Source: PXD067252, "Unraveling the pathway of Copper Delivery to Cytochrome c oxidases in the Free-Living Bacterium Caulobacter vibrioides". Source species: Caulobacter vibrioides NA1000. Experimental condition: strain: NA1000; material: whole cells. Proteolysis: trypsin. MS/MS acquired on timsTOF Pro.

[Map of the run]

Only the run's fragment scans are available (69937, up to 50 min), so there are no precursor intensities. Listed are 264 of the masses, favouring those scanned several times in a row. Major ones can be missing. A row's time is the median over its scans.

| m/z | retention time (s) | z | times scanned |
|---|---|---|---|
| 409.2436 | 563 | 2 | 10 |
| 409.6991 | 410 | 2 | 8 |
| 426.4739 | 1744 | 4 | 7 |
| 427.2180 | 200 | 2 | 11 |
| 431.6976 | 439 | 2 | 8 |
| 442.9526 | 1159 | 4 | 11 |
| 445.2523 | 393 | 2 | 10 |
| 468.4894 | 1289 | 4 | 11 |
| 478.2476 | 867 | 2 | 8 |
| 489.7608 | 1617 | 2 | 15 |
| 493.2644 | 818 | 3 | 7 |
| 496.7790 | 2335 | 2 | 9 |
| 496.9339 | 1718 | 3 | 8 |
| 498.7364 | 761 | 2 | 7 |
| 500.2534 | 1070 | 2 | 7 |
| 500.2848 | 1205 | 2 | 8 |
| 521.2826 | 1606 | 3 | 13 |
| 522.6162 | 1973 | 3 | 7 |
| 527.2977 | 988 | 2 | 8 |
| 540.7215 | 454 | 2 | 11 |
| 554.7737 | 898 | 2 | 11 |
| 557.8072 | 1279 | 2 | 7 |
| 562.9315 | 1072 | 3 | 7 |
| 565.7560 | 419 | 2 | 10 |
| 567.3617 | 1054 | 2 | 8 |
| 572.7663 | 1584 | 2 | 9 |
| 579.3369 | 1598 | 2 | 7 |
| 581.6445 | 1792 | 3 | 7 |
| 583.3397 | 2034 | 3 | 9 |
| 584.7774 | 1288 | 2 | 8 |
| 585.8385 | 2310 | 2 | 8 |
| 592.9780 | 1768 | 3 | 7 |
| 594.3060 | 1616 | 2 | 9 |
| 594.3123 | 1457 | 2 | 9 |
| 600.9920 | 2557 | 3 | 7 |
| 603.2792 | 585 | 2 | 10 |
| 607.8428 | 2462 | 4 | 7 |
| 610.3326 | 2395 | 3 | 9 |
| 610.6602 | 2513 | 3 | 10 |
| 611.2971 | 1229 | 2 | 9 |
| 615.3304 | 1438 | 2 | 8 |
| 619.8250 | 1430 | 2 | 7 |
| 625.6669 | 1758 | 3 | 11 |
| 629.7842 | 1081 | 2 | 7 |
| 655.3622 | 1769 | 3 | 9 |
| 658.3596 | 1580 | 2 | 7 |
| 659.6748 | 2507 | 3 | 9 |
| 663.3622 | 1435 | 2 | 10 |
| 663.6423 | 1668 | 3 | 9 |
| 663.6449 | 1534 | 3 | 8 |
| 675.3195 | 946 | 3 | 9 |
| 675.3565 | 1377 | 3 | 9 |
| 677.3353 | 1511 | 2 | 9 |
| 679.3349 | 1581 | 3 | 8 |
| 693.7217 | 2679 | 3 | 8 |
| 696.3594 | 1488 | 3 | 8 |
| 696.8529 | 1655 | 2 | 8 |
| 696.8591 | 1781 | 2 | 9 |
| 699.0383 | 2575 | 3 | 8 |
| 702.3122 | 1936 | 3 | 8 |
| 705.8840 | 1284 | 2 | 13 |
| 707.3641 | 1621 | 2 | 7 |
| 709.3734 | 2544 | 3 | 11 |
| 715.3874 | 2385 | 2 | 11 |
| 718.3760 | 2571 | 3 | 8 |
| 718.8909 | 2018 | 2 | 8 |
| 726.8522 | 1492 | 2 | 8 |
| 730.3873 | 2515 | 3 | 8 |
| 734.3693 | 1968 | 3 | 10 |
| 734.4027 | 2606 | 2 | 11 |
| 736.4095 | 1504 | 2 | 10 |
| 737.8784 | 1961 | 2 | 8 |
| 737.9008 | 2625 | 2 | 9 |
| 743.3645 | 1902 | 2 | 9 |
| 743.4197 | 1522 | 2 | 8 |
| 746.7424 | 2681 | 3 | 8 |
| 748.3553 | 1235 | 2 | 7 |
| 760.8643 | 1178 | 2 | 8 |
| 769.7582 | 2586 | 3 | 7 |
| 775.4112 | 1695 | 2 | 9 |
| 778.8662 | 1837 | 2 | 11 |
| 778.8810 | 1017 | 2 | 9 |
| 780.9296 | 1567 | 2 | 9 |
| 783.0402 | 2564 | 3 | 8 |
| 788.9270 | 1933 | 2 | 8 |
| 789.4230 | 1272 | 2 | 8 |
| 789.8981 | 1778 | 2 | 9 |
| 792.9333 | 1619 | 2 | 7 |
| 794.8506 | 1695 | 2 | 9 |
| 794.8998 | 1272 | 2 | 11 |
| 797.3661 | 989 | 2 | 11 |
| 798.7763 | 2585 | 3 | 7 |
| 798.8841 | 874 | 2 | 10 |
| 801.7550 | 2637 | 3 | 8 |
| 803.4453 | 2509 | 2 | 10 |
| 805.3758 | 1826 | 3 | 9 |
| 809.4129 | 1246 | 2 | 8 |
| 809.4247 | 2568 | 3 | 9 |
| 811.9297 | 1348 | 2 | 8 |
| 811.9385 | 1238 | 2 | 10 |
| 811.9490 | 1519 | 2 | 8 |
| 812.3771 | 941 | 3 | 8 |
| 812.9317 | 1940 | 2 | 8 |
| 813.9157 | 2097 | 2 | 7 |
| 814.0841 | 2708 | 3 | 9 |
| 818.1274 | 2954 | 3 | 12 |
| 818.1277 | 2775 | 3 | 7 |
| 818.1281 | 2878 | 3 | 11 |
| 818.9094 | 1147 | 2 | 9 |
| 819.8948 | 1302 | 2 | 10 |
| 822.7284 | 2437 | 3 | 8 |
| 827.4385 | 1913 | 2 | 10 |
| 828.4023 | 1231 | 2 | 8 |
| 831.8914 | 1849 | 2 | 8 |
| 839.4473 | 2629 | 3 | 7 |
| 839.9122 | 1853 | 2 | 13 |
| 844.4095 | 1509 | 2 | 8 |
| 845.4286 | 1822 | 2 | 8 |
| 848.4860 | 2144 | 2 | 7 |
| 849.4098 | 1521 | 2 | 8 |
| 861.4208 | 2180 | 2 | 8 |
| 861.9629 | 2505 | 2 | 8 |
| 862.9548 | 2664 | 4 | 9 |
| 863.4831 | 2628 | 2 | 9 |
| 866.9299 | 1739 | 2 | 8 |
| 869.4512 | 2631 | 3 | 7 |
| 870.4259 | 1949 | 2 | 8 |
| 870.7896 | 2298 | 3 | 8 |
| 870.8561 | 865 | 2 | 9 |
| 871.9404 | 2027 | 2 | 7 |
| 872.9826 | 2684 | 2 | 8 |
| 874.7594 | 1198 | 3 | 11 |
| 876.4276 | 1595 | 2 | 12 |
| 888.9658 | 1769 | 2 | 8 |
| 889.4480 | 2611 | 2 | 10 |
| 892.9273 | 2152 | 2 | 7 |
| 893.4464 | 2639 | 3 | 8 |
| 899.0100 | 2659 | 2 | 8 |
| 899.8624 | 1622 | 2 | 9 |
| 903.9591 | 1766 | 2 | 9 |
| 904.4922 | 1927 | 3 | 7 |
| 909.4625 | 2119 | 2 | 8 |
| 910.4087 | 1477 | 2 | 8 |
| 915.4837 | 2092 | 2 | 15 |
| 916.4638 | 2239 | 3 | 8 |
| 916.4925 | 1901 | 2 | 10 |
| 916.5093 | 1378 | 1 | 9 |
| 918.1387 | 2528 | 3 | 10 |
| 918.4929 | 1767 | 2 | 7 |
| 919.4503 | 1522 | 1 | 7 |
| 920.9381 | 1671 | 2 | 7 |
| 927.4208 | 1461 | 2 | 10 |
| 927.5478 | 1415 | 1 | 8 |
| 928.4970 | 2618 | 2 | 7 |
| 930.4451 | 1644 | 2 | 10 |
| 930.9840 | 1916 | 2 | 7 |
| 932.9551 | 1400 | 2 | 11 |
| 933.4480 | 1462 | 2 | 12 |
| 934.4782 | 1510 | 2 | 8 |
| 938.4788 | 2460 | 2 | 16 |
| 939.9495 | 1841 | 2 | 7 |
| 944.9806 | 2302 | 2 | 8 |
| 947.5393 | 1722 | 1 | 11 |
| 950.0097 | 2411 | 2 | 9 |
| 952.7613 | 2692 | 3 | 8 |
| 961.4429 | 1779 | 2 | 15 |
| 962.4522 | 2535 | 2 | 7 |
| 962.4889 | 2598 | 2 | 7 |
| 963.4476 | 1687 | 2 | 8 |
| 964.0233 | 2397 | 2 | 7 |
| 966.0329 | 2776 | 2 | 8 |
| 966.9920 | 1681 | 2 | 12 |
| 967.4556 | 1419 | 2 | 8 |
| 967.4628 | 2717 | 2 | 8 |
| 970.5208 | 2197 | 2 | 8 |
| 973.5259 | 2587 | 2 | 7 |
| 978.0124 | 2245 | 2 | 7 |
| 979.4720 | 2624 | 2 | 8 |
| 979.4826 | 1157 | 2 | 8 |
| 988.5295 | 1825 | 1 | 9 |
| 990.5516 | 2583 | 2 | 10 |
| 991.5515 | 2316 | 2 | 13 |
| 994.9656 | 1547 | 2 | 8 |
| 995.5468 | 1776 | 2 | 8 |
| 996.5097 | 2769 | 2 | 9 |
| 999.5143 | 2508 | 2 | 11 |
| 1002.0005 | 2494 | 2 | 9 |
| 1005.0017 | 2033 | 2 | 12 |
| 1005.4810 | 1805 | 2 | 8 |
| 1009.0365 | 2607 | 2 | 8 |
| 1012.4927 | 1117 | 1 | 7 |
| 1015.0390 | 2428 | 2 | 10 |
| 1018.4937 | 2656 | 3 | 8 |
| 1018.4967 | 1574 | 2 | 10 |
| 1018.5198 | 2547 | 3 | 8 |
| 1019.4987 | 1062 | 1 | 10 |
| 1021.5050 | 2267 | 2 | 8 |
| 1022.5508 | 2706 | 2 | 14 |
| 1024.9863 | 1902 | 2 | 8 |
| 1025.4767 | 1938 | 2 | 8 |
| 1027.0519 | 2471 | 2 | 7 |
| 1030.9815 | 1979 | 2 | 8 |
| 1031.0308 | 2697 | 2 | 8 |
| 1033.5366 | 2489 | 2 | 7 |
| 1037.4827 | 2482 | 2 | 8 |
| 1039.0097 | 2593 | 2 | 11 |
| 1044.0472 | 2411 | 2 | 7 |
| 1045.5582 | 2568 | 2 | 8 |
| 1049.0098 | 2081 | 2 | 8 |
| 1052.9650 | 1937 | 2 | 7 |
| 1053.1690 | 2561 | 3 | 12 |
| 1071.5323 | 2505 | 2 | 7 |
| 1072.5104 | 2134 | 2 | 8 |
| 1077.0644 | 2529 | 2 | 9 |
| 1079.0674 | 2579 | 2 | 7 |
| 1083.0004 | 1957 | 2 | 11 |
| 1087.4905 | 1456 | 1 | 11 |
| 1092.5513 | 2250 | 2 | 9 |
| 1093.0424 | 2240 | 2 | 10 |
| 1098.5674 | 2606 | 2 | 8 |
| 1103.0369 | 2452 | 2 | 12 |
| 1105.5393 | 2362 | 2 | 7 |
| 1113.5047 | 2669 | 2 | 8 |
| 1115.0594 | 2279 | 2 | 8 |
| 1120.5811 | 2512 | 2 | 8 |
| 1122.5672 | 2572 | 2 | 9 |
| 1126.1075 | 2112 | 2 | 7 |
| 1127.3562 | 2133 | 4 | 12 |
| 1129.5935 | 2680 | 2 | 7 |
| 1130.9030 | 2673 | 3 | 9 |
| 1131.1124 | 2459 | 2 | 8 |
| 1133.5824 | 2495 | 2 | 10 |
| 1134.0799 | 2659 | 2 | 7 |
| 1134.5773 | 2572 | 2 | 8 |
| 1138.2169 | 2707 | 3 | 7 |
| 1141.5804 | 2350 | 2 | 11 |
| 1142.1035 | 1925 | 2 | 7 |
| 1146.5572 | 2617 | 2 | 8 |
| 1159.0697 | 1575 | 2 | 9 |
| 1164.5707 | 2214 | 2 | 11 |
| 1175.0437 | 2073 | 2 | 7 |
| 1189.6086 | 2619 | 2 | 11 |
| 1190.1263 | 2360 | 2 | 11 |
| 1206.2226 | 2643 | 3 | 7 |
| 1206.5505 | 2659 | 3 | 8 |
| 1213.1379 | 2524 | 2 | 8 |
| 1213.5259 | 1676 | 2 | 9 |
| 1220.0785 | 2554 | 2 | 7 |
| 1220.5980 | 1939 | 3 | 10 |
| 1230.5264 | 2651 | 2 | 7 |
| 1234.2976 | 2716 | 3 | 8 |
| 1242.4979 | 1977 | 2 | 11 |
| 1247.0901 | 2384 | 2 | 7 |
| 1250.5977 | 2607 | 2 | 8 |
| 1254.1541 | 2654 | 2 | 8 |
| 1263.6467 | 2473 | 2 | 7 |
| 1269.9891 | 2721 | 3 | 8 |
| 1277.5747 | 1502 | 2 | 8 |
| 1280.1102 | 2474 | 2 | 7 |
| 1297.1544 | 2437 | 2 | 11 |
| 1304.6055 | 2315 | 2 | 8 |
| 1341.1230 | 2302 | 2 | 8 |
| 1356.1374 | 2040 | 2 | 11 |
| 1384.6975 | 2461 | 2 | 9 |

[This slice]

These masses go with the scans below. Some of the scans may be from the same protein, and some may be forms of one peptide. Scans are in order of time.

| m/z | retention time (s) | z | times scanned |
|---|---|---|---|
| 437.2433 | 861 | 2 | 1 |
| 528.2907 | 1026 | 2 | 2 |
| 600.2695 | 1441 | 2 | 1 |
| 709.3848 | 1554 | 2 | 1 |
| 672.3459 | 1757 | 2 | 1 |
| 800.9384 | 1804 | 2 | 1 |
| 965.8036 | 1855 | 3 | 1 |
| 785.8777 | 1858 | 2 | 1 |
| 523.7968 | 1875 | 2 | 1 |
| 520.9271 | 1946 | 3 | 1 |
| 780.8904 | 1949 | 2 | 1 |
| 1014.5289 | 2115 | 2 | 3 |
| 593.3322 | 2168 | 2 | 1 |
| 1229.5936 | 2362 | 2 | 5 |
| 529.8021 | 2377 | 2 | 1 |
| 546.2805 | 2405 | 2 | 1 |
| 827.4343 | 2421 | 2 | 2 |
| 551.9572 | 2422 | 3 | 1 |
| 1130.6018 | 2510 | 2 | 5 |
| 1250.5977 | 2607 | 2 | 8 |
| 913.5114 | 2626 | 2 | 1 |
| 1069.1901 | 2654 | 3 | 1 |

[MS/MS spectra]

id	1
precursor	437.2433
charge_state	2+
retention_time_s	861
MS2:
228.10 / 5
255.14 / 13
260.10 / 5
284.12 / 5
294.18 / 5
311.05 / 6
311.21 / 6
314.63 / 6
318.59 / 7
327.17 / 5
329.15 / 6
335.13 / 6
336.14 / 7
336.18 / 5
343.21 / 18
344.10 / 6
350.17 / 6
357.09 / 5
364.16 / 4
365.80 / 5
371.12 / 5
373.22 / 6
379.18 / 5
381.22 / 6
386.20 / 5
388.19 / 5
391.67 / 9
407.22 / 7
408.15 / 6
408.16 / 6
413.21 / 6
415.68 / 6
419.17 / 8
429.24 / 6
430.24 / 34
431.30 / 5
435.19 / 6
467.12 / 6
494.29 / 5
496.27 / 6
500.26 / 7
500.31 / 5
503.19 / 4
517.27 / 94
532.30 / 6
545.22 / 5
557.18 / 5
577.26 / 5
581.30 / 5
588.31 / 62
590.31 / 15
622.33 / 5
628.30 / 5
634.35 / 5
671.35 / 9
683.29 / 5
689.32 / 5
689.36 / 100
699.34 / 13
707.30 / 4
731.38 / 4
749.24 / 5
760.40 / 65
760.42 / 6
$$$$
Annotation: 343.21 is y3 +APR, 430.24 is y4 +S, 517.27 is y5 +S, 588.31 is y6 +A, 689.36 is y7 +T, 760.40 is y8 +A, 671.35 is y7-18, 336.18 is y7-18^2
What it could be:
1. LATASSAPR | 0.99
From: Lipoprotein (CCNA_01373, A0A0H3C750)

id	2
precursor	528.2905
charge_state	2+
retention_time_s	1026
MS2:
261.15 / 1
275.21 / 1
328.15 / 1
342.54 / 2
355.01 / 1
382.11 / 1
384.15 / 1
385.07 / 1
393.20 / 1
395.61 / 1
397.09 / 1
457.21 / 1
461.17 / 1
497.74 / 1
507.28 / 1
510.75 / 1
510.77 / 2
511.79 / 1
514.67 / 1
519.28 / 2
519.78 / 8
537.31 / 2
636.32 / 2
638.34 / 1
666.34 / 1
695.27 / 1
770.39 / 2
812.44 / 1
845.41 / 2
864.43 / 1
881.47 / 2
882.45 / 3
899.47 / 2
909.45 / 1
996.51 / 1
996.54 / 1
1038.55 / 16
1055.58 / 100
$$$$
Annotation: 537.31 is y4, 812.44 is y6 +FQ, 899.47 is y7 +S, 519.28 is b4, 666.34 is b5 +F, 881.47 is b7 +SK, 882.45 is y7-17, 864.43 is b7-17, 638.34 is a5, 519.78 is prec-17^2, 1055.58 is prec
What it could be:
1. RSFQFSKR | 0.90
From: Small ribosomal subunit protein uS9 (rpsI, B8H554)

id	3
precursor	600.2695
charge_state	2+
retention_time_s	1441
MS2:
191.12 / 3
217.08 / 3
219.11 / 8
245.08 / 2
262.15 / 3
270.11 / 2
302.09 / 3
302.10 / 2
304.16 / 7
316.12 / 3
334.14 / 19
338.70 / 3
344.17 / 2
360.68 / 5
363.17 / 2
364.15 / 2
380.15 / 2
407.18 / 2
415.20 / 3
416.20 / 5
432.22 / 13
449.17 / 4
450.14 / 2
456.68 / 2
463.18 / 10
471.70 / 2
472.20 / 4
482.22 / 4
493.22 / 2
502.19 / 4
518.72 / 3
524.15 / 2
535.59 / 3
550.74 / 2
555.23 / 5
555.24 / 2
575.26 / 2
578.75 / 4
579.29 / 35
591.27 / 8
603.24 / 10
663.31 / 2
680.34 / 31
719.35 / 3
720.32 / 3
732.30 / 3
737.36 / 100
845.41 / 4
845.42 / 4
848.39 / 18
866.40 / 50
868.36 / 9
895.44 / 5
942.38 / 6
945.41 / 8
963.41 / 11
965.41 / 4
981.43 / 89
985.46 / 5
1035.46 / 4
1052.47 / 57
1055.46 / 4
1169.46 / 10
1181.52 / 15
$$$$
Annotation: 304.16 is y2 +ER, 432.22 is y3 +Q, 579.29 is y4 +F, 680.34 is y5 +T, 737.36 is y6 +G, 866.40 is y7 +E, 981.43 is y8 +D, 1052.47 is y9 +A, 219.11 is b2 +FA, 334.14 is b3 +D, 463.18 is b4 +E, 663.31 is y5-17, 719.35 is y6-18, 848.39 is y7-18, 963.41 is y8-18, 502.19 is b5-18, 603.24 is b6-18, 191.12 is a2, 591.27 is prec-18^2, 217.08 is DE-28 internal, 245.08 is DE internal, 316.12 is ADE internal
What it could be:
1. FADEGTFQER | 0.99
From: Acyl-[acyl-carrier-protein]--UDP-N-acetylglucosamine O-acyltransferase (lpxA, B8GWR1)

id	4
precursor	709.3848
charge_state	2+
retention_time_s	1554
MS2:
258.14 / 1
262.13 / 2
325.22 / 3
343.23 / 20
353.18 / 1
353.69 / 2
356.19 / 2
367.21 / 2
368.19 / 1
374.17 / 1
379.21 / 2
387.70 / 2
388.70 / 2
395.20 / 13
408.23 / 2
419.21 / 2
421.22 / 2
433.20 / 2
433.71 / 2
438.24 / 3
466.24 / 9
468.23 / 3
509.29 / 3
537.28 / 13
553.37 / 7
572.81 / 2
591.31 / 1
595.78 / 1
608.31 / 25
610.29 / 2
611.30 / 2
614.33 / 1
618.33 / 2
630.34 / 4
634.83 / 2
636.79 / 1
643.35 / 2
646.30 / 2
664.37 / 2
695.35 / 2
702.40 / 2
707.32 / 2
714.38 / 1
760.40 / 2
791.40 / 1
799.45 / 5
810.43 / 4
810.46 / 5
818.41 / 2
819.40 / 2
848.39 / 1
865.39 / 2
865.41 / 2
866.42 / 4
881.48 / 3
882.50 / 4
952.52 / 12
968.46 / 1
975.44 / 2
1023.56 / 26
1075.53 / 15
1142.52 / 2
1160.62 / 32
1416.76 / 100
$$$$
Annotation: 343.23 is y3 +PVK, 553.37 is y5 +PI, 810.46 is y7 +PC[+57.0215], 881.48 is y8 +A, 952.52 is y9 +A, 1023.56 is y10 +A, 1160.62 is y11 +H, 630.34 is y12^2 +V, 395.20 is b4, 466.24 is b5 +A, 537.28 is b6 +A, 608.31 is b7 +A, 353.18 is b8^2 +P, 865.39 is b9 +C[+57.0215], 433.20 is b9^2, 1075.53 is b11 +PI, 438.24 is a5, 379.21 is AVHA internal, 468.23 is PC[+57.0215]PI internal
What it could be:
1. SAVHAAAPC[+57.0215]PIPVK | 0.99
From: Long-chain-fatty-acid--CoA ligase (CCNA_00993, A0A0H3C678)

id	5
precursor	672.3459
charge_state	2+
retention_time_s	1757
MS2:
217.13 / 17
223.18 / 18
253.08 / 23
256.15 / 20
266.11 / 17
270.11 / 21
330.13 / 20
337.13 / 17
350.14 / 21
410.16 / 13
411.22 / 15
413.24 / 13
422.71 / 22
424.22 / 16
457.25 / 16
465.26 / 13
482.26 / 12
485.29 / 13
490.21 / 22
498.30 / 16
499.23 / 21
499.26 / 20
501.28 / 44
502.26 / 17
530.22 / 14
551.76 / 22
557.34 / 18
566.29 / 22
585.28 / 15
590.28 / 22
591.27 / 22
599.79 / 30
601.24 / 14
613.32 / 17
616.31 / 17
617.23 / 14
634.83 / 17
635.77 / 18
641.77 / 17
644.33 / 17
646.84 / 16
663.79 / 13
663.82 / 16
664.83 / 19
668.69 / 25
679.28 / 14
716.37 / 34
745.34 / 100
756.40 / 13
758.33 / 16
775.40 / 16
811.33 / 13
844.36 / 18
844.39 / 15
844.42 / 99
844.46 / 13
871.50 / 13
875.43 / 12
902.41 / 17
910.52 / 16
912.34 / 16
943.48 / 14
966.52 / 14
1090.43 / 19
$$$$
Annotation: 616.31 is y6, 745.34 is y7 +E, 844.42 is y8 +V, 422.71 is y8^2, 943.48 is y9 +V, 482.26 is b5-18, 663.82 is prec-17^2, 270.11 is PDG internal
What it could be:
1. EGLTVVEPDGATR | 0.80
2. EGLTVVEDPGATR | 0.10
From: Conserved hypothetical membrane protein (CCNA_02921, A0A0H3CBS8), if the peptide is right

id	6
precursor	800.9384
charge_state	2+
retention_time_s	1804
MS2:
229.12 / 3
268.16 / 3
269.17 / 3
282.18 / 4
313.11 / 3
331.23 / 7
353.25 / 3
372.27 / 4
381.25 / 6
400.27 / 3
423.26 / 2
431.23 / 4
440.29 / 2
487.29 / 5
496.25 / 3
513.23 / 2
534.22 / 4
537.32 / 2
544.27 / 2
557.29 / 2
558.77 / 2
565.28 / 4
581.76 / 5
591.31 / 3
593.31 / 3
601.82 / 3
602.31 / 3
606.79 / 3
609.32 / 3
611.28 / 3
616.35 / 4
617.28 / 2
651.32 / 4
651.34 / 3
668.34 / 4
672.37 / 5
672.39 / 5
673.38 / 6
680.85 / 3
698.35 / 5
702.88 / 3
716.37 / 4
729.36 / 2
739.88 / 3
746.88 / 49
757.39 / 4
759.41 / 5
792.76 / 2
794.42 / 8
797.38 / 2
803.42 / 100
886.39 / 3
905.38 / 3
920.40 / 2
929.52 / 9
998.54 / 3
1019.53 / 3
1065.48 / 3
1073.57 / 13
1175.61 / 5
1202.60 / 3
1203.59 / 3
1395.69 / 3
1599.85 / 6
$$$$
Annotation: 487.29 is y5, 672.37 is y7 +GQ, 759.41 is y8 +S, 929.52 is y10 +GL, 1073.57 is y12 +GS, 1202.60 is y13 +E, 601.82 is y13^2, 651.34 is y14^2 +V, 998.54 is y11-18, 282.18 is b3-18, 381.25 is b4-18, 602.31 is y13^2 M+1
What it could be:
1. VVTVEGSGLSGQAGAIR | 0.90
From: Small ribosomal subunit protein uS9 (rpsI, B8H554)

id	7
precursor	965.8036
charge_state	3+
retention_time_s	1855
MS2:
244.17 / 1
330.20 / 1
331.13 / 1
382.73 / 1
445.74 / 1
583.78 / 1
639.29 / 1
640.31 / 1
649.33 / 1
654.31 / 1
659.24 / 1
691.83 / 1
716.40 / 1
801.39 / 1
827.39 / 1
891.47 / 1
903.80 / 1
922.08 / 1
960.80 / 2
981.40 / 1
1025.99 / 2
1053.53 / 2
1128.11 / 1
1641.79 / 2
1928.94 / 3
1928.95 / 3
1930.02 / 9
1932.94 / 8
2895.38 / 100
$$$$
Annotation: 244.17 is y2 +PK, 330.20 is y6^2, 716.40 is y7 +G, 445.74 is y9^2 +SS, 1053.53 is y10 +Y, 649.33 is y12^2 +ML, 1641.79 is y16, 691.83 is b14^2, 654.31 is b13-18^2, 2895.38 is prec
What it could be:
1. EGRPTTPIADESAGTDMLYSSGTTGRPK | 0.90
From: Long-chain-fatty-acid--CoA ligase (CCNA_00993, A0A0H3C678)

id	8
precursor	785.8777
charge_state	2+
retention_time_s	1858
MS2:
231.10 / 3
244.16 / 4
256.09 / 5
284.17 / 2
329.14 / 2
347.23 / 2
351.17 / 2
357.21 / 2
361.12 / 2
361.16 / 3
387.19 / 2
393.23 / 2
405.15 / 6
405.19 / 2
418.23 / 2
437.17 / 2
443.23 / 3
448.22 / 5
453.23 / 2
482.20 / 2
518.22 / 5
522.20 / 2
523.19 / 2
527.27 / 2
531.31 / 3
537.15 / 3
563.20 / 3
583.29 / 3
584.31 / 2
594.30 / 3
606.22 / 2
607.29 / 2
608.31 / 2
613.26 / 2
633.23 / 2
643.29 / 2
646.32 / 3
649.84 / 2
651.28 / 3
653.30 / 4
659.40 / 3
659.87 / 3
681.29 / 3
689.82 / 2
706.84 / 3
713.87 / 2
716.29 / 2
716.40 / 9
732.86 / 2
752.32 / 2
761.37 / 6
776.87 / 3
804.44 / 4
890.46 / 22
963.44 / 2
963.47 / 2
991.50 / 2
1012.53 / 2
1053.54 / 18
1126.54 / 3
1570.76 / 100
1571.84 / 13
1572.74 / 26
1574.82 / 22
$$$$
Against scan 7, this peptide measures about 1324.65 Da lighter. The peaks in common include that scan's y2, y7 and y10.
Annotation: 244.16 is y2 +PK, 659.40 is y6, 716.40 is y7 +G, 890.46 is y9 +SS, 1053.54 is y10 +Y, 527.27 is y10^2, 706.84 is y13^2 +DML, 405.15 is b4, 518.22 is b5 +L, 681.29 is b6 +Y, 256.09 is b3-18, 653.30 is a6, 776.87 is prec-18^2
What it could be:
1. GTDMLYSSGTTGRPK | 0.99
From: Long-chain-fatty-acid--CoA ligase (CCNA_00993, A0A0H3C678)

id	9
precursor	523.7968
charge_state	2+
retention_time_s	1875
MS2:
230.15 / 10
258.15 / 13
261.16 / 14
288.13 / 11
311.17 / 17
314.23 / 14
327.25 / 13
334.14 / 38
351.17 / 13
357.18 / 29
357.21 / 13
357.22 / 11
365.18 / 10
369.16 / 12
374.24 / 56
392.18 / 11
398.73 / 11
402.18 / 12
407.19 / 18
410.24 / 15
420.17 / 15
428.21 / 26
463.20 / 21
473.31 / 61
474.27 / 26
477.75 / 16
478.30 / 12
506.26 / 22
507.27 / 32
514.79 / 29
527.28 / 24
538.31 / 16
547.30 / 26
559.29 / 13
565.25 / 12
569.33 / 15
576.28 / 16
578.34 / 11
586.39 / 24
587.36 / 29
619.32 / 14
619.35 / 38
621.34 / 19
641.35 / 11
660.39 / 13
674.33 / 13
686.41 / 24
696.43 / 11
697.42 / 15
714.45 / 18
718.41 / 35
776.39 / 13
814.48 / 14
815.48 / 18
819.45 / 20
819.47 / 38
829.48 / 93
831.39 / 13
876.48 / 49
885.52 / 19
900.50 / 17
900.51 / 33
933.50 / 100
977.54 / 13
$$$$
Annotation: 407.19 is y3 +MEK, 506.26 is y4 +V, 619.35 is y5 +I, 718.41 is y6 +V, 819.47 is y7 +T, 410.24 is y7^2, 876.48 is y8 +G, 933.50 is y9 +G, 900.50 is b9, 258.15 is y2-18, 311.17 is b4-18, 514.79 is prec-18^2
What it could be:
1. LGGTVIVMEK | 0.99
From: Long-chain-fatty-acid--CoA ligase (CCNA_00993, A0A0H3C678)

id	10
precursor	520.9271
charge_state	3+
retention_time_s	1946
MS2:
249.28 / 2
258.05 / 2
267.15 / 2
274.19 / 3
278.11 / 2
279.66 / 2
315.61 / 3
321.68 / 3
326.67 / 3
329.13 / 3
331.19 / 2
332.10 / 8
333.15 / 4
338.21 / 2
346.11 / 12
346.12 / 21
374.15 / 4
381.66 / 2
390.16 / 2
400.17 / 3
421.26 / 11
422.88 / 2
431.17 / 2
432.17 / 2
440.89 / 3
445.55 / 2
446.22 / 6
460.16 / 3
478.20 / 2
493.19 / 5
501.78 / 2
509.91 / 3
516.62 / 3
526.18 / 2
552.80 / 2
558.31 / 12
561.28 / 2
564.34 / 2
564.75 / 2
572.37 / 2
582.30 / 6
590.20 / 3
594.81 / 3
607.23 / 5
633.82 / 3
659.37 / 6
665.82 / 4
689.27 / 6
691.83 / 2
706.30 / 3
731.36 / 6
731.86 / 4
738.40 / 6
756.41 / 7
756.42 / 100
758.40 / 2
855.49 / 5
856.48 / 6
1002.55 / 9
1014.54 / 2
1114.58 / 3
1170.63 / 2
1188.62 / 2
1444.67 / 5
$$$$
Annotation: 274.19 is y2 +VR, 421.26 is y3 +F, 558.31 is y4 +H, 279.66 is y4^2, 659.37 is y5 +T, 756.42 is y6 +P, 855.49 is y7 +V, 1002.55 is y8 +F, 501.78 is y8^2, 731.36 is y12^2, 374.15 is b3 +VNC[+57.0215], 431.17 is b4 +G, 706.30 is b6 +QF, 738.40 is y6-18, 665.82 is y11-17^2, 1444.67 is y12-17, 689.27 is b6-17, 333.15 is GQF internal, 346.12 is C[+57.0215]GQ internal, 460.16 is NC[+57.0215]GQ internal, 493.19 is C[+57.0215]GQF internal, 582.30 is PTHFV internal
What it could be:
1. VNC[+57.0215]GQFVPTHFVR | 0.99
From: Long-chain-fatty-acid--CoA ligase (CCNA_00993, A0A0H3C678)

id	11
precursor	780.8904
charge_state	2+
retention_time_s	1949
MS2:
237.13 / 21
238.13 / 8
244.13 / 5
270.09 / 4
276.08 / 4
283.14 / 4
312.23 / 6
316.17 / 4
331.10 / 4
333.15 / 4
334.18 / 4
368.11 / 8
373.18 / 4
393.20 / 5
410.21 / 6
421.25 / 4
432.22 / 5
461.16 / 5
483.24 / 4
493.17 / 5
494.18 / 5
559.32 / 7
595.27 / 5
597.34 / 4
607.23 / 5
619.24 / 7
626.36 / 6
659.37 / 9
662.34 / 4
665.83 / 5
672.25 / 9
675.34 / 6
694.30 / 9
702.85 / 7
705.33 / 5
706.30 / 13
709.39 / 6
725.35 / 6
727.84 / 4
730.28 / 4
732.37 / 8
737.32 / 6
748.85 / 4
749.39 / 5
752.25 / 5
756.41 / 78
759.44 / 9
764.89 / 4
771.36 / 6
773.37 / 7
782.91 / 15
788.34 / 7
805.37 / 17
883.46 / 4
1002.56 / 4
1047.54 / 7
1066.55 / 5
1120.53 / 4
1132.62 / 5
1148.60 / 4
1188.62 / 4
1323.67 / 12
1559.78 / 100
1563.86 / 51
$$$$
The same neutral mass as scan 10, in a different charge state and at about the same time. The peaks in common include that scan's b6, y3, y5, y6 and y8.
Annotation: 421.25 is y3 +FVR, 659.37 is y5 +TH, 756.41 is y6 +P, 1002.56 is y8 +FV, 706.30 is b6, 805.37 is b7 +V, 665.83 is y11-17^2, 788.34 is b7-17, 432.22 is GQFV internal
What it could be:
1. VNC[+57.0215]GQFVPTHFVR | 0.90
From: Long-chain-fatty-acid--CoA ligase (CCNA_00993, A0A0H3C678)

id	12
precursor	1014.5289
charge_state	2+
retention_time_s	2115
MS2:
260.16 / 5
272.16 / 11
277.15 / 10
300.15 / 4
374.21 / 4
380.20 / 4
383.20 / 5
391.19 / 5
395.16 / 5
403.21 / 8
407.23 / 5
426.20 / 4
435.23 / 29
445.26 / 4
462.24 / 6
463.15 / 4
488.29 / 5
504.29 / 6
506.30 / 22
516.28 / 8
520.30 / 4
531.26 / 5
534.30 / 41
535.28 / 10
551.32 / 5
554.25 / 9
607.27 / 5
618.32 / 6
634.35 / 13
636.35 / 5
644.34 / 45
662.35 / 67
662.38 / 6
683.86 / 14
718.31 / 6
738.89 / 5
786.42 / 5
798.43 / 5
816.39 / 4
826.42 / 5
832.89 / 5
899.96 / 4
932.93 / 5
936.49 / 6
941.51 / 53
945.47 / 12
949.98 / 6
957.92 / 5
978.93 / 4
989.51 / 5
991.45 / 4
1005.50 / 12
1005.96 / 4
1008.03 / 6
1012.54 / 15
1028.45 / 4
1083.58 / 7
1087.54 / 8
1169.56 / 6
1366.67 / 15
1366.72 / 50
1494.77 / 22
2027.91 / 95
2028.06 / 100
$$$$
Annotation: 374.21 is y3 +QAR, 445.26 is y4 +A, 644.34 is y6 +AQ, 941.51 is y9 +PSL, 1012.54 is y10 +A, 1083.58 is y11 +A, 1366.72 is y14 +PAD, 683.86 is y14^2, 1494.77 is y15 +Q, 272.16 is b3 +SAL, 435.23 is b4 +Y, 534.30 is b5 +V, 662.35 is b6 +Q, 945.47 is b9 +PAD, 1087.54 is b11 +AA, 738.89 is y15-18^2, 516.28 is b5-18, 407.23 is a4, 506.30 is a5, 634.35 is a6, 2028.06 is prec
What it could be:
1. SALYVQPADAAPSLAQAQAR | 0.99
From: Conserved hypothetical membrane protein (CCNA_02921, A0A0H3CBS8)

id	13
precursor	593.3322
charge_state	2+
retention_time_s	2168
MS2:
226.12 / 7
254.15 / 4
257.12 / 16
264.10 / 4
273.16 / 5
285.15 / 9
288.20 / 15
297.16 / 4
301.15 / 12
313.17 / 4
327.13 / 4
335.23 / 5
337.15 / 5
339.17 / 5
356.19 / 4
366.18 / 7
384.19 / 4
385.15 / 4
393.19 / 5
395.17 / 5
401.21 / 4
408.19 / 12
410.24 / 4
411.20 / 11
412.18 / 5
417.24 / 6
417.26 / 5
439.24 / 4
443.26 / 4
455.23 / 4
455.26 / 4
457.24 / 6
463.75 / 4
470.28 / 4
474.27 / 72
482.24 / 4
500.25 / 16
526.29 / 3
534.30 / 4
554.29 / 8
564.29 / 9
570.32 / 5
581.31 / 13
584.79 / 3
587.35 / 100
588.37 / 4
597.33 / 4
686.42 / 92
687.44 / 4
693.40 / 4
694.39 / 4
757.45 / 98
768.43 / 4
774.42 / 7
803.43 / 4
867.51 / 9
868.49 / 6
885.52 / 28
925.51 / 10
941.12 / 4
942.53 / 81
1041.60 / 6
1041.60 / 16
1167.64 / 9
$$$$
Annotation: 288.20 is y2 +LR, 417.24 is y3 +E, 474.27 is y4 +G, 587.35 is y5 +L, 686.42 is y6 +V, 757.45 is y7 +A, 885.52 is y8 +Q, 443.26 is y8^2, 942.53 is y9 +G, 1041.60 is y10 +V, 301.15 is b4, 500.25 is b6 +QA, 457.24 is y4-17, 570.32 is y5-17, 867.51 is y8-18, 868.49 is y8-17, 925.51 is y9-17, 226.12 is b3-18, 411.20 is b5-18, 412.18 is b5-17, 482.24 is b6-18, 581.31 is b7-18, 694.39 is b8-18, 273.16 is a4, 257.12 is GQA internal, 285.15 is VGQ internal, 356.19 is VGQA internal
What it could be:
1. GSVGQAVLGELR | 0.99
From: Long-chain-fatty-acid--CoA ligase (CCNA_00993, A0A0H3C678)

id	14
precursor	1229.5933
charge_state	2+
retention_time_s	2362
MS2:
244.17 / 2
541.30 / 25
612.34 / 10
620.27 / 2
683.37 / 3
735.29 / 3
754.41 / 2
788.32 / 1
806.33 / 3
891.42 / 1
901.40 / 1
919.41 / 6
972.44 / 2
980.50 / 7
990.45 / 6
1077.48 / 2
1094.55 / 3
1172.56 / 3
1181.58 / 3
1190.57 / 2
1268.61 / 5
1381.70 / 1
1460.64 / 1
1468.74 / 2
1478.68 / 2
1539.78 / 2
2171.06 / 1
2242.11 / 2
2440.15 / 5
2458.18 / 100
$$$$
Annotation: 244.17 is y2 +PK, 541.30 is y5 +PAE, 612.34 is y6 +A, 683.37 is y7 +A, 754.41 is y8 +A, 980.50 is y10 +PE, 1094.55 is y11 +N, 1181.58 is y12 +S, 1268.61 is y13 +S, 1381.70 is y14 +L, 1468.74 is y15 +S, 1539.78 is y16 +A, 2171.06 is y22, 2242.11 is y23 +A, 620.27 is b6, 735.29 is b7 +D, 806.33 is b8 +A, 919.41 is b9 +L, 990.45 is b10 +A, 1077.48 is b11 +S, 1190.57 is b12 +L, 1478.68 is b15 +SSN, 788.32 is b8-18, 901.40 is b9-18, 972.44 is b10-18, 1172.56 is b12-18, 891.42 is a9, 2458.18 is prec
What it could be:
1. TDAQGFDALASLSSNPEAAAPAEPK | 0.99
From: Small ribosomal subunit protein uS9 (rpsI, B8H554)

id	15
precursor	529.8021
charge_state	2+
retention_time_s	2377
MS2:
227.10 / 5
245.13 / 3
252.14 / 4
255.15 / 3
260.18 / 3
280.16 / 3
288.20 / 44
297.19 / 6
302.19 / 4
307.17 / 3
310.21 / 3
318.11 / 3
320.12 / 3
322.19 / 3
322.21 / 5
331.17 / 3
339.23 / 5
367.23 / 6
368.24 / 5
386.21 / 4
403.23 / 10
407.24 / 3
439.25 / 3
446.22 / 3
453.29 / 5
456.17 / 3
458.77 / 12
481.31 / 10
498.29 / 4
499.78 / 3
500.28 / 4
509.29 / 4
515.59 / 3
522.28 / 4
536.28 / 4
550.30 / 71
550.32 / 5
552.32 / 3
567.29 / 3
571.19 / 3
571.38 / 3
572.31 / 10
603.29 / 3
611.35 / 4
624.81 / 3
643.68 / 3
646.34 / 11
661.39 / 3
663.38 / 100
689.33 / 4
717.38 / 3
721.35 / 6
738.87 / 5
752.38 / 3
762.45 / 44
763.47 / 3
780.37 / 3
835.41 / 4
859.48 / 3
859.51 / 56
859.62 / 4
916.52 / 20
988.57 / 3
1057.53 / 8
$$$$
Annotation: 288.20 is y2 +LR, 403.23 is y3 +D, 550.30 is y4 +F, 663.38 is y5 +L, 762.45 is y6 +V, 859.51 is y7 +P, 916.52 is y8 +G, 458.77 is y8^2, 310.21 is PVL internal, 572.31 is PVLFD internal
What it could be:
1. AAGPVLFDLR | 0.99
From: Conserved hypothetical membrane protein (CCNA_02921, A0A0H3CBS8)

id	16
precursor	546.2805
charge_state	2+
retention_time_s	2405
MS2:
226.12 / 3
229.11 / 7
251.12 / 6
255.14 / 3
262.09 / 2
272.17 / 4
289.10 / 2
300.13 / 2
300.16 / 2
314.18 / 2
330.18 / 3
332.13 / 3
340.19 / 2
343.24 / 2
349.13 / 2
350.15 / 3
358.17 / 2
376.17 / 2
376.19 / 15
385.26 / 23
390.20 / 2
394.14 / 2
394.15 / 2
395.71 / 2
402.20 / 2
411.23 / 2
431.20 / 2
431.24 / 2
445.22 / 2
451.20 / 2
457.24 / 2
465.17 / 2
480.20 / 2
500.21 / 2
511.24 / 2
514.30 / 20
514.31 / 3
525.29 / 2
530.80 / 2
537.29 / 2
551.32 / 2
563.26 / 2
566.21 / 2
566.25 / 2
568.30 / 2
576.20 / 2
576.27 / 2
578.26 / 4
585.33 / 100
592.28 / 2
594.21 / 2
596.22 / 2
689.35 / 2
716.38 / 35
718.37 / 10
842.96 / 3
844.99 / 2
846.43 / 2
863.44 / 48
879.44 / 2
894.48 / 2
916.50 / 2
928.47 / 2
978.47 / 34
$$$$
Annotation: 272.17 is y2 +PR, 385.26 is y3 +L, 514.30 is y4 +E, 585.33 is y5 +A, 716.38 is y6 +M, 863.44 is y7 +F, 978.47 is y8 +D, 229.11 is b2 +ID, 376.19 is b3 +F, 578.26 is b5 +MA, 255.14 is y2-17, 568.30 is y5-17, 846.43 is y7-17, 358.17 is b3-18, 332.13 is MAE internal, 350.15 is FMA internal, 394.14 is DFM internal, 411.23 is AELP internal
What it could be:
1. IDFMAELPR | 0.99
From: Long-chain-fatty-acid--CoA ligase (CCNA_00993, A0A0H3C678)

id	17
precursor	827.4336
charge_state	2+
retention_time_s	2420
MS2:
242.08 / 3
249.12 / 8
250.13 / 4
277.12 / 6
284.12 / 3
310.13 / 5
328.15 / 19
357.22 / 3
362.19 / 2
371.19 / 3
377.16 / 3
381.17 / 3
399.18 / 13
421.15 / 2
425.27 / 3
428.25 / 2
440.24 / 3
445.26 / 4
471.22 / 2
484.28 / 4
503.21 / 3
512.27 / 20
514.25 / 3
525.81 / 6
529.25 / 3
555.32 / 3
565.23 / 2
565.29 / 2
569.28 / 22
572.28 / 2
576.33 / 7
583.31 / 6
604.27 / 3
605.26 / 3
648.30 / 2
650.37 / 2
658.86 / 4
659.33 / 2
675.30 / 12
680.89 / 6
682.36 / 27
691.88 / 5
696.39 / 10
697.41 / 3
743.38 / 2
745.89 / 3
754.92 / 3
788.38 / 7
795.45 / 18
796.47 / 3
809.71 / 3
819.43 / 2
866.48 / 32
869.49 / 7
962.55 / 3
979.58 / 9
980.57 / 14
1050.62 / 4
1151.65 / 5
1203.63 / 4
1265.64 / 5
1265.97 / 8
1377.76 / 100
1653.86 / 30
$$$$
Annotation: 440.24 is y3 +QHR, 569.28 is y4 +E, 682.36 is y5 +I, 795.45 is y6 +L, 866.48 is y7 +A, 979.58 is y8 +L, 1050.62 is y9 +A, 525.81 is y9^2, 1151.65 is y10 +T, 576.33 is y10^2, 1377.76 is y12 +PE, 277.12 is b2 +FE, 503.21 is b4 +PE, 604.27 is b5 +T, 675.30 is b6 +A, 788.38 is b7 +L, 962.55 is y8-17, 1653.86 is prec, 328.15 is PET internal, 371.19 is IEQ internal, 399.18 is PETA internal, 484.28 is LIEQ internal, 512.27 is PETAL internal, 583.31 is PETALA internal
What it could be:
1. FEPETALALIEQHR | 0.99
From: Long-chain-fatty-acid--CoA ligase (CCNA_00993, A0A0H3C678)

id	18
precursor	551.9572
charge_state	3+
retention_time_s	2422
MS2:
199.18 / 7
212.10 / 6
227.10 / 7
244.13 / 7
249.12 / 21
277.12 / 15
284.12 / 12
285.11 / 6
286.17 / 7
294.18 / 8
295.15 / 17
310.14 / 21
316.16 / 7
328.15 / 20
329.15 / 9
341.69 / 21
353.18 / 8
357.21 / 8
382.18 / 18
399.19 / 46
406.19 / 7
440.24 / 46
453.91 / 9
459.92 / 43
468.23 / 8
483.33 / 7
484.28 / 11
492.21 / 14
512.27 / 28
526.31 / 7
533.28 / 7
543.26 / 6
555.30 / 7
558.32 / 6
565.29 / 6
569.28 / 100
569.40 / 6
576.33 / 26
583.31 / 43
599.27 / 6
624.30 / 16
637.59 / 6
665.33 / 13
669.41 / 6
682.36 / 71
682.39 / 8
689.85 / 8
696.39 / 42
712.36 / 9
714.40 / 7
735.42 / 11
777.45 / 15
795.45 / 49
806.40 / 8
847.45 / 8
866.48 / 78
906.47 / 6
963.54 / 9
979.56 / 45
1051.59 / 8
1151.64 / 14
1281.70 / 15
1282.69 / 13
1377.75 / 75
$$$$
The same neutral mass as scan 17, at another charge and at about the same time. The peaks in common include that scan's y3, y4, y5, y6, y7, y8, y10^2 and y12.
Annotation: 440.24 is y3 +QHR, 569.28 is y4 +E, 682.36 is y5 +I, 341.69 is y5^2, 795.45 is y6 +L, 866.48 is y7 +A, 979.56 is y8 +L, 576.33 is y10^2 +TA, 1377.75 is y12 +PE, 459.92 is y12^3, 277.12 is b2 +FE, 295.15 is y2-17, 665.33 is y5-17, 249.12 is a2, 227.10 is EP internal, 357.21 is TALA internal, 399.19 is PETA internal, 484.28 is LIEQ internal, 512.27 is PETAL internal, 583.31 is PETALA internal
What it could be:
1. FEPETALALIEQHR | 0.99
From: Long-chain-fatty-acid--CoA ligase (CCNA_00993, A0A0H3C678)

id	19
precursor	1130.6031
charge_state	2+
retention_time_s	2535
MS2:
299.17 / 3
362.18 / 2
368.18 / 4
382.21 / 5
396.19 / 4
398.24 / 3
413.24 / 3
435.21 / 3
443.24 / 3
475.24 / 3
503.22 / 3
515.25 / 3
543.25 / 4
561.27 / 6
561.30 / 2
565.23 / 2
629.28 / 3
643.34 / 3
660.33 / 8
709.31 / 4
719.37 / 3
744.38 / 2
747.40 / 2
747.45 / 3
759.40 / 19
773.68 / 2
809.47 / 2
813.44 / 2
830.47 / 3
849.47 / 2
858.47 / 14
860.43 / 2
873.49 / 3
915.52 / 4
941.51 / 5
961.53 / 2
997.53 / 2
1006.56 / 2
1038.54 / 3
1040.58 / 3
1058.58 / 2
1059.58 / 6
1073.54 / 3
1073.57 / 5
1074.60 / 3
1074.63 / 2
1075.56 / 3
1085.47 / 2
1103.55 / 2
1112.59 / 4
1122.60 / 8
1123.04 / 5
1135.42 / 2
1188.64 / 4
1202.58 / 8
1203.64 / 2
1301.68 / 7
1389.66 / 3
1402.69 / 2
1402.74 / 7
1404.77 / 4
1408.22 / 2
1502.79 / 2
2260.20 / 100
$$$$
Annotation: 1073.57 is y12, 1301.68 is y14 +VE, 1402.74 is y15 +T, 299.17 is b3 +LGQ, 561.27 is b5 +FD, 660.33 is b6 +V, 759.40 is b7 +V, 858.47 is b8 +V, 1058.58 is b10 +TV, 543.25 is b5-18, 941.51 is b9-18, 1040.58 is b10-18, 830.47 is a8, 2260.20 is prec, 413.24 is DVVV internal
What it could be:
1. LGQFDVVVTVEGSGLSGQAGAIR | 0.90
From: Small ribosomal subunit protein uS9 (rpsI, B8H554)

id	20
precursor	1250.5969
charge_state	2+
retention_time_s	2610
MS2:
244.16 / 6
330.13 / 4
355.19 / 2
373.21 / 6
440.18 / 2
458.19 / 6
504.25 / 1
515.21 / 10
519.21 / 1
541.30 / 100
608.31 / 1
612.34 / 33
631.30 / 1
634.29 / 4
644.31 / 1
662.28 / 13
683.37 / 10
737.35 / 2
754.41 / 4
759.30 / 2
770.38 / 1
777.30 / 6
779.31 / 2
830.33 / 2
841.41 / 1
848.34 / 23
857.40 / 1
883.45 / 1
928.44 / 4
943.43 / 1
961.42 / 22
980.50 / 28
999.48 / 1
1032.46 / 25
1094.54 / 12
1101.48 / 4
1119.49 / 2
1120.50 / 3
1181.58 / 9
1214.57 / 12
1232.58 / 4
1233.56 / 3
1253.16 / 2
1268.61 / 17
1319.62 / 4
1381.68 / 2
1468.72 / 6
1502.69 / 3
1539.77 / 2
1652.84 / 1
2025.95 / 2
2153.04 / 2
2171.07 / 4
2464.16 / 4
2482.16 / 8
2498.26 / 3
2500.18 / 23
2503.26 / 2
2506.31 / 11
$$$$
Relative to scan 14, the neutral mass is about 42.01 Da heavier. Shared peaks include that scan's y10, y11, y12, y13, y14, y15, y16 and y22. Moved by the same mass: that scan's b6 to 662.28, b7 to 777.30, b8 to 848.34, b9 to 961.42, b10 to 1032.46.
Annotation: 244.16 is y2 +PK, 373.21 is y3 +E, 541.30 is y5 +PA, 612.34 is y6 +A, 683.37 is y7 +A, 754.41 is y8 +A, 883.45 is y9 +E, 980.50 is y10 +P, 1094.54 is y11 +N, 1181.58 is y12 +S, 1268.61 is y13 +S, 1381.68 is y14 +L, 1468.72 is y15 +S, 1539.77 is y16 +A, 770.38 is y16^2, 1652.84 is y17 +L, 2171.07 is y22, 330.13 is b3 +[+42.0106]-TDA, 458.19 is b4 +Q, 515.21 is b5 +G, 662.28 is b6 +F, 777.30 is b7 +D, 848.34 is b8 +A, 961.42 is b9 +L, 1032.46 is b10 +A, 1119.49 is b11 +S, 1232.58 is b12 +L, 1319.62 is b13 +S, 355.19 is y3-18, 2025.95 is y21-17, 2153.04 is y22-18, 440.18 is b4-18, 759.30 is b7-18, 830.33 is b8-18, 943.43 is b9-18, 1101.48 is b11-18, 1214.57 is b12-18, 1502.69 is b15-18, 2500.18 is prec, 1120.50 is b11 M+1
What it could be:
1. [+42.0106]-TDAQGFDALASLSSNPEAAAPAEPK | 0.99
From: Small ribosomal subunit protein uS9 (rpsI, B8H554)

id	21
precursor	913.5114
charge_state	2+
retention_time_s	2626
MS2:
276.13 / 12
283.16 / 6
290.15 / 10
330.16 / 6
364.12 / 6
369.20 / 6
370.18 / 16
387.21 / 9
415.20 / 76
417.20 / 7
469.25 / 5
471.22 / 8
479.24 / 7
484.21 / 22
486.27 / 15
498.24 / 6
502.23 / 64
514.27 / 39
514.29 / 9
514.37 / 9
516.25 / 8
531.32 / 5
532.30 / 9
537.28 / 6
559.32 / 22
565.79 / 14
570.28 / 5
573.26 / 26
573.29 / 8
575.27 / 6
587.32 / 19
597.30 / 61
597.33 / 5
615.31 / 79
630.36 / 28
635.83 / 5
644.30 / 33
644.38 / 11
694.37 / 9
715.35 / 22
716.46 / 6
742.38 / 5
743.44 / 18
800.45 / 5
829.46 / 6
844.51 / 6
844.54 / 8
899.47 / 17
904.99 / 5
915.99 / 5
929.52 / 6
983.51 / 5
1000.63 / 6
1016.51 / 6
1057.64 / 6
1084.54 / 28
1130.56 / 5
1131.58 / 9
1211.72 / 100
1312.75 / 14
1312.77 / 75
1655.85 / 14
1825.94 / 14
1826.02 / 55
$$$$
Annotation: 514.37 is y4, 716.46 is y6 +TT, 844.51 is y7 +Q, 1000.63 is y9 +GV, 1057.64 is y10 +G, 1211.72 is y12 +PG, 1312.75 is y13 +T, 415.20 is b3 +IDW, 514.27 is b4 +V, 615.31 is b5 +T, 597.30 is b5-18, 694.37 is b6-18, 387.21 is a3, 486.27 is a4, 587.32 is a5, 904.99 is prec-17^2, 1826.02 is prec
What it could be:
1. IDWVTPGGGVQTTLLIR | 0.99
From: Lipoprotein (CCNA_01373, A0A0H3C750)
Further peaks fit a co-eluting peptide: VAFQLALGQALAAAPDDR (2+), giving 290.15 is y2, 502.23 is y4, 559.32 is b5, 573.26 is y5, 630.36 is b6, 644.30 is y6, 743.44 is b7, 1084.54 is y11

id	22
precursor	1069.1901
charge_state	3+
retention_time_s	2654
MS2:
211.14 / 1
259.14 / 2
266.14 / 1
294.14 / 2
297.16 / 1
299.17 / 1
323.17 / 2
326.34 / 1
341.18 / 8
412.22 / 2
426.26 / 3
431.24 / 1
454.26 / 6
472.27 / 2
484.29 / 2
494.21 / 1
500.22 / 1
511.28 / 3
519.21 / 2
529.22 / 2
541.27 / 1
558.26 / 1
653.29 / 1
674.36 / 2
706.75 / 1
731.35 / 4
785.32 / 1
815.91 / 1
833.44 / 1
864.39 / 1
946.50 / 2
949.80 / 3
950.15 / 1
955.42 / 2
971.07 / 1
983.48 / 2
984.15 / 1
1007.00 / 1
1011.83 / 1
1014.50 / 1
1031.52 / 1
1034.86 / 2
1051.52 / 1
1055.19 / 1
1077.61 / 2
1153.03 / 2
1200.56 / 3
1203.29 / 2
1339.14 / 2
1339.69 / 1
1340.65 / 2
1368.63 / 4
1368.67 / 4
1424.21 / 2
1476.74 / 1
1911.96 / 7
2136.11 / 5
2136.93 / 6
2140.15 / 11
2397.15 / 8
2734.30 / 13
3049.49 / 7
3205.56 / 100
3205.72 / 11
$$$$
Annotation: 815.91 is y15^2, 1911.96 is y18 +GSH, 1339.14 is y25^2, 2734.30 is y26 +G, 1424.21 is y27^2 +I, 983.48 is y28^3 +T, 3049.49 is y29 +T, 472.27 is b5, 731.35 is b8 +GSD, 341.18 is b4-18, 454.26 is b5-18, 511.28 is b6-18, 3205.56 is prec
What it could be:
1. GVTTIGSDGLYMVGSHVAHDC[+57.0215]TVGDFVVLAK | 0.60
From: Acyl-[acyl-carrier-protein]--UDP-N-acetylglucosamine O-acyltransferase (lpxA, B8GWR1), if the peptide is right

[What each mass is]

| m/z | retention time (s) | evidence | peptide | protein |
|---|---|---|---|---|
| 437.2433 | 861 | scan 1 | LATASSAPR | Lipoprotein (A0A0H3C750) |
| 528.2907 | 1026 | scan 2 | RSFQFSKR | rpsI |
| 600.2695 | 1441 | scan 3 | FADEGTFQER | lpxA |
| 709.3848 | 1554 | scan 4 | SAVHAAAPC[+57.0215]PIPVK | Long-chain-fatty-acid--CoA ligase (A0A0H3C678) |
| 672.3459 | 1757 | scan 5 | EGLTVVEPDGATR (uncertain) | Conserved hypothetical membrane protein (A0A0H3CBS8), if the peptide is right |
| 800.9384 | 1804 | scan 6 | VVTVEGSGLSGQAGAIR | rpsI |
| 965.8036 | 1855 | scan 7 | EGRPTTPIADESAGTDMLYSSGTTGRPK | Long-chain-fatty-acid--CoA ligase (A0A0H3C678) |
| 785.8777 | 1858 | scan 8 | GTDMLYSSGTTGRPK | Long-chain-fatty-acid--CoA ligase (A0A0H3C678) |
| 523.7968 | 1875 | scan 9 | LGGTVIVMEK | Long-chain-fatty-acid--CoA ligase (A0A0H3C678) |
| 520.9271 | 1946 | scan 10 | VNC[+57.0215]GQFVPTHFVR | Long-chain-fatty-acid--CoA ligase (A0A0H3C678) |
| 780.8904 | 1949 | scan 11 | VNC[+57.0215]GQFVPTHFVR | Long-chain-fatty-acid--CoA ligase (A0A0H3C678) |
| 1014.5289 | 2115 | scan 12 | SALYVQPADAAPSLAQAQAR | Conserved hypothetical membrane protein (A0A0H3CBS8) |
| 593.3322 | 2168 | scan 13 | GSVGQAVLGELR | Long-chain-fatty-acid--CoA ligase (A0A0H3C678) |
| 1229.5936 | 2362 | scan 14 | TDAQGFDALASLSSNPEAAAPAEPK | rpsI |
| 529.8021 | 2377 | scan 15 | AAGPVLFDLR | Conserved hypothetical membrane protein (A0A0H3CBS8) |
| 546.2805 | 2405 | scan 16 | IDFMAELPR | Long-chain-fatty-acid--CoA ligase (A0A0H3C678) |
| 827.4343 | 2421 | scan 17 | FEPETALALIEQHR | Long-chain-fatty-acid--CoA ligase (A0A0H3C678) |
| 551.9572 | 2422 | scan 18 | FEPETALALIEQHR | Long-chain-fatty-acid--CoA ligase (A0A0H3C678) |
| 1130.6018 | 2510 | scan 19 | LGQFDVVVTVEGSGLSGQAGAIR | rpsI |
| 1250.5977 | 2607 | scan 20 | [+42.0106]-TDAQGFDALASLSSNPEAAAPAEPK | rpsI |
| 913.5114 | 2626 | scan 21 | IDWVTPGGGVQTTLLIR | Lipoprotein (A0A0H3C750) |
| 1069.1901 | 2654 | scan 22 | GVTTIGSDGLYMVGSHVAHDC[+57.0215]TVGDFVVLAK (uncertain) | lpxA, if the peptide is right |

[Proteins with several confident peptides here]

- Scans 1 and 21: 2 peptides of Lipoprotein (CCNA_01373, A0A0H3C750). These scans cover residues 144-152 and 248-264 of its 268 residues.
- Scans 2, 6, 14, 19 and 20: 4 peptides of Small ribosomal subunit protein uS9 (rpsI, B8H554). These scans cover residues 2-26, 85-107 and 150-157 of its 157 residues.
- Scans 4, 7, 8, 9, 10, 11, 13, 16, 17 and 18: 8 peptides of Long-chain-fatty-acid--CoA ligase (CCNA_00993, A0A0H3C678). These scans cover residues 140-167, 221-257, 276-289, 325-336 and 480-488 of its 512 residues.
- Scans 12 and 15: 2 peptides of Conserved hypothetical membrane protein (CCNA_02921, A0A0H3CBS8). These scans cover residues 208-217 and 506-525 of its 574 residues. Scan 5 may belong here too.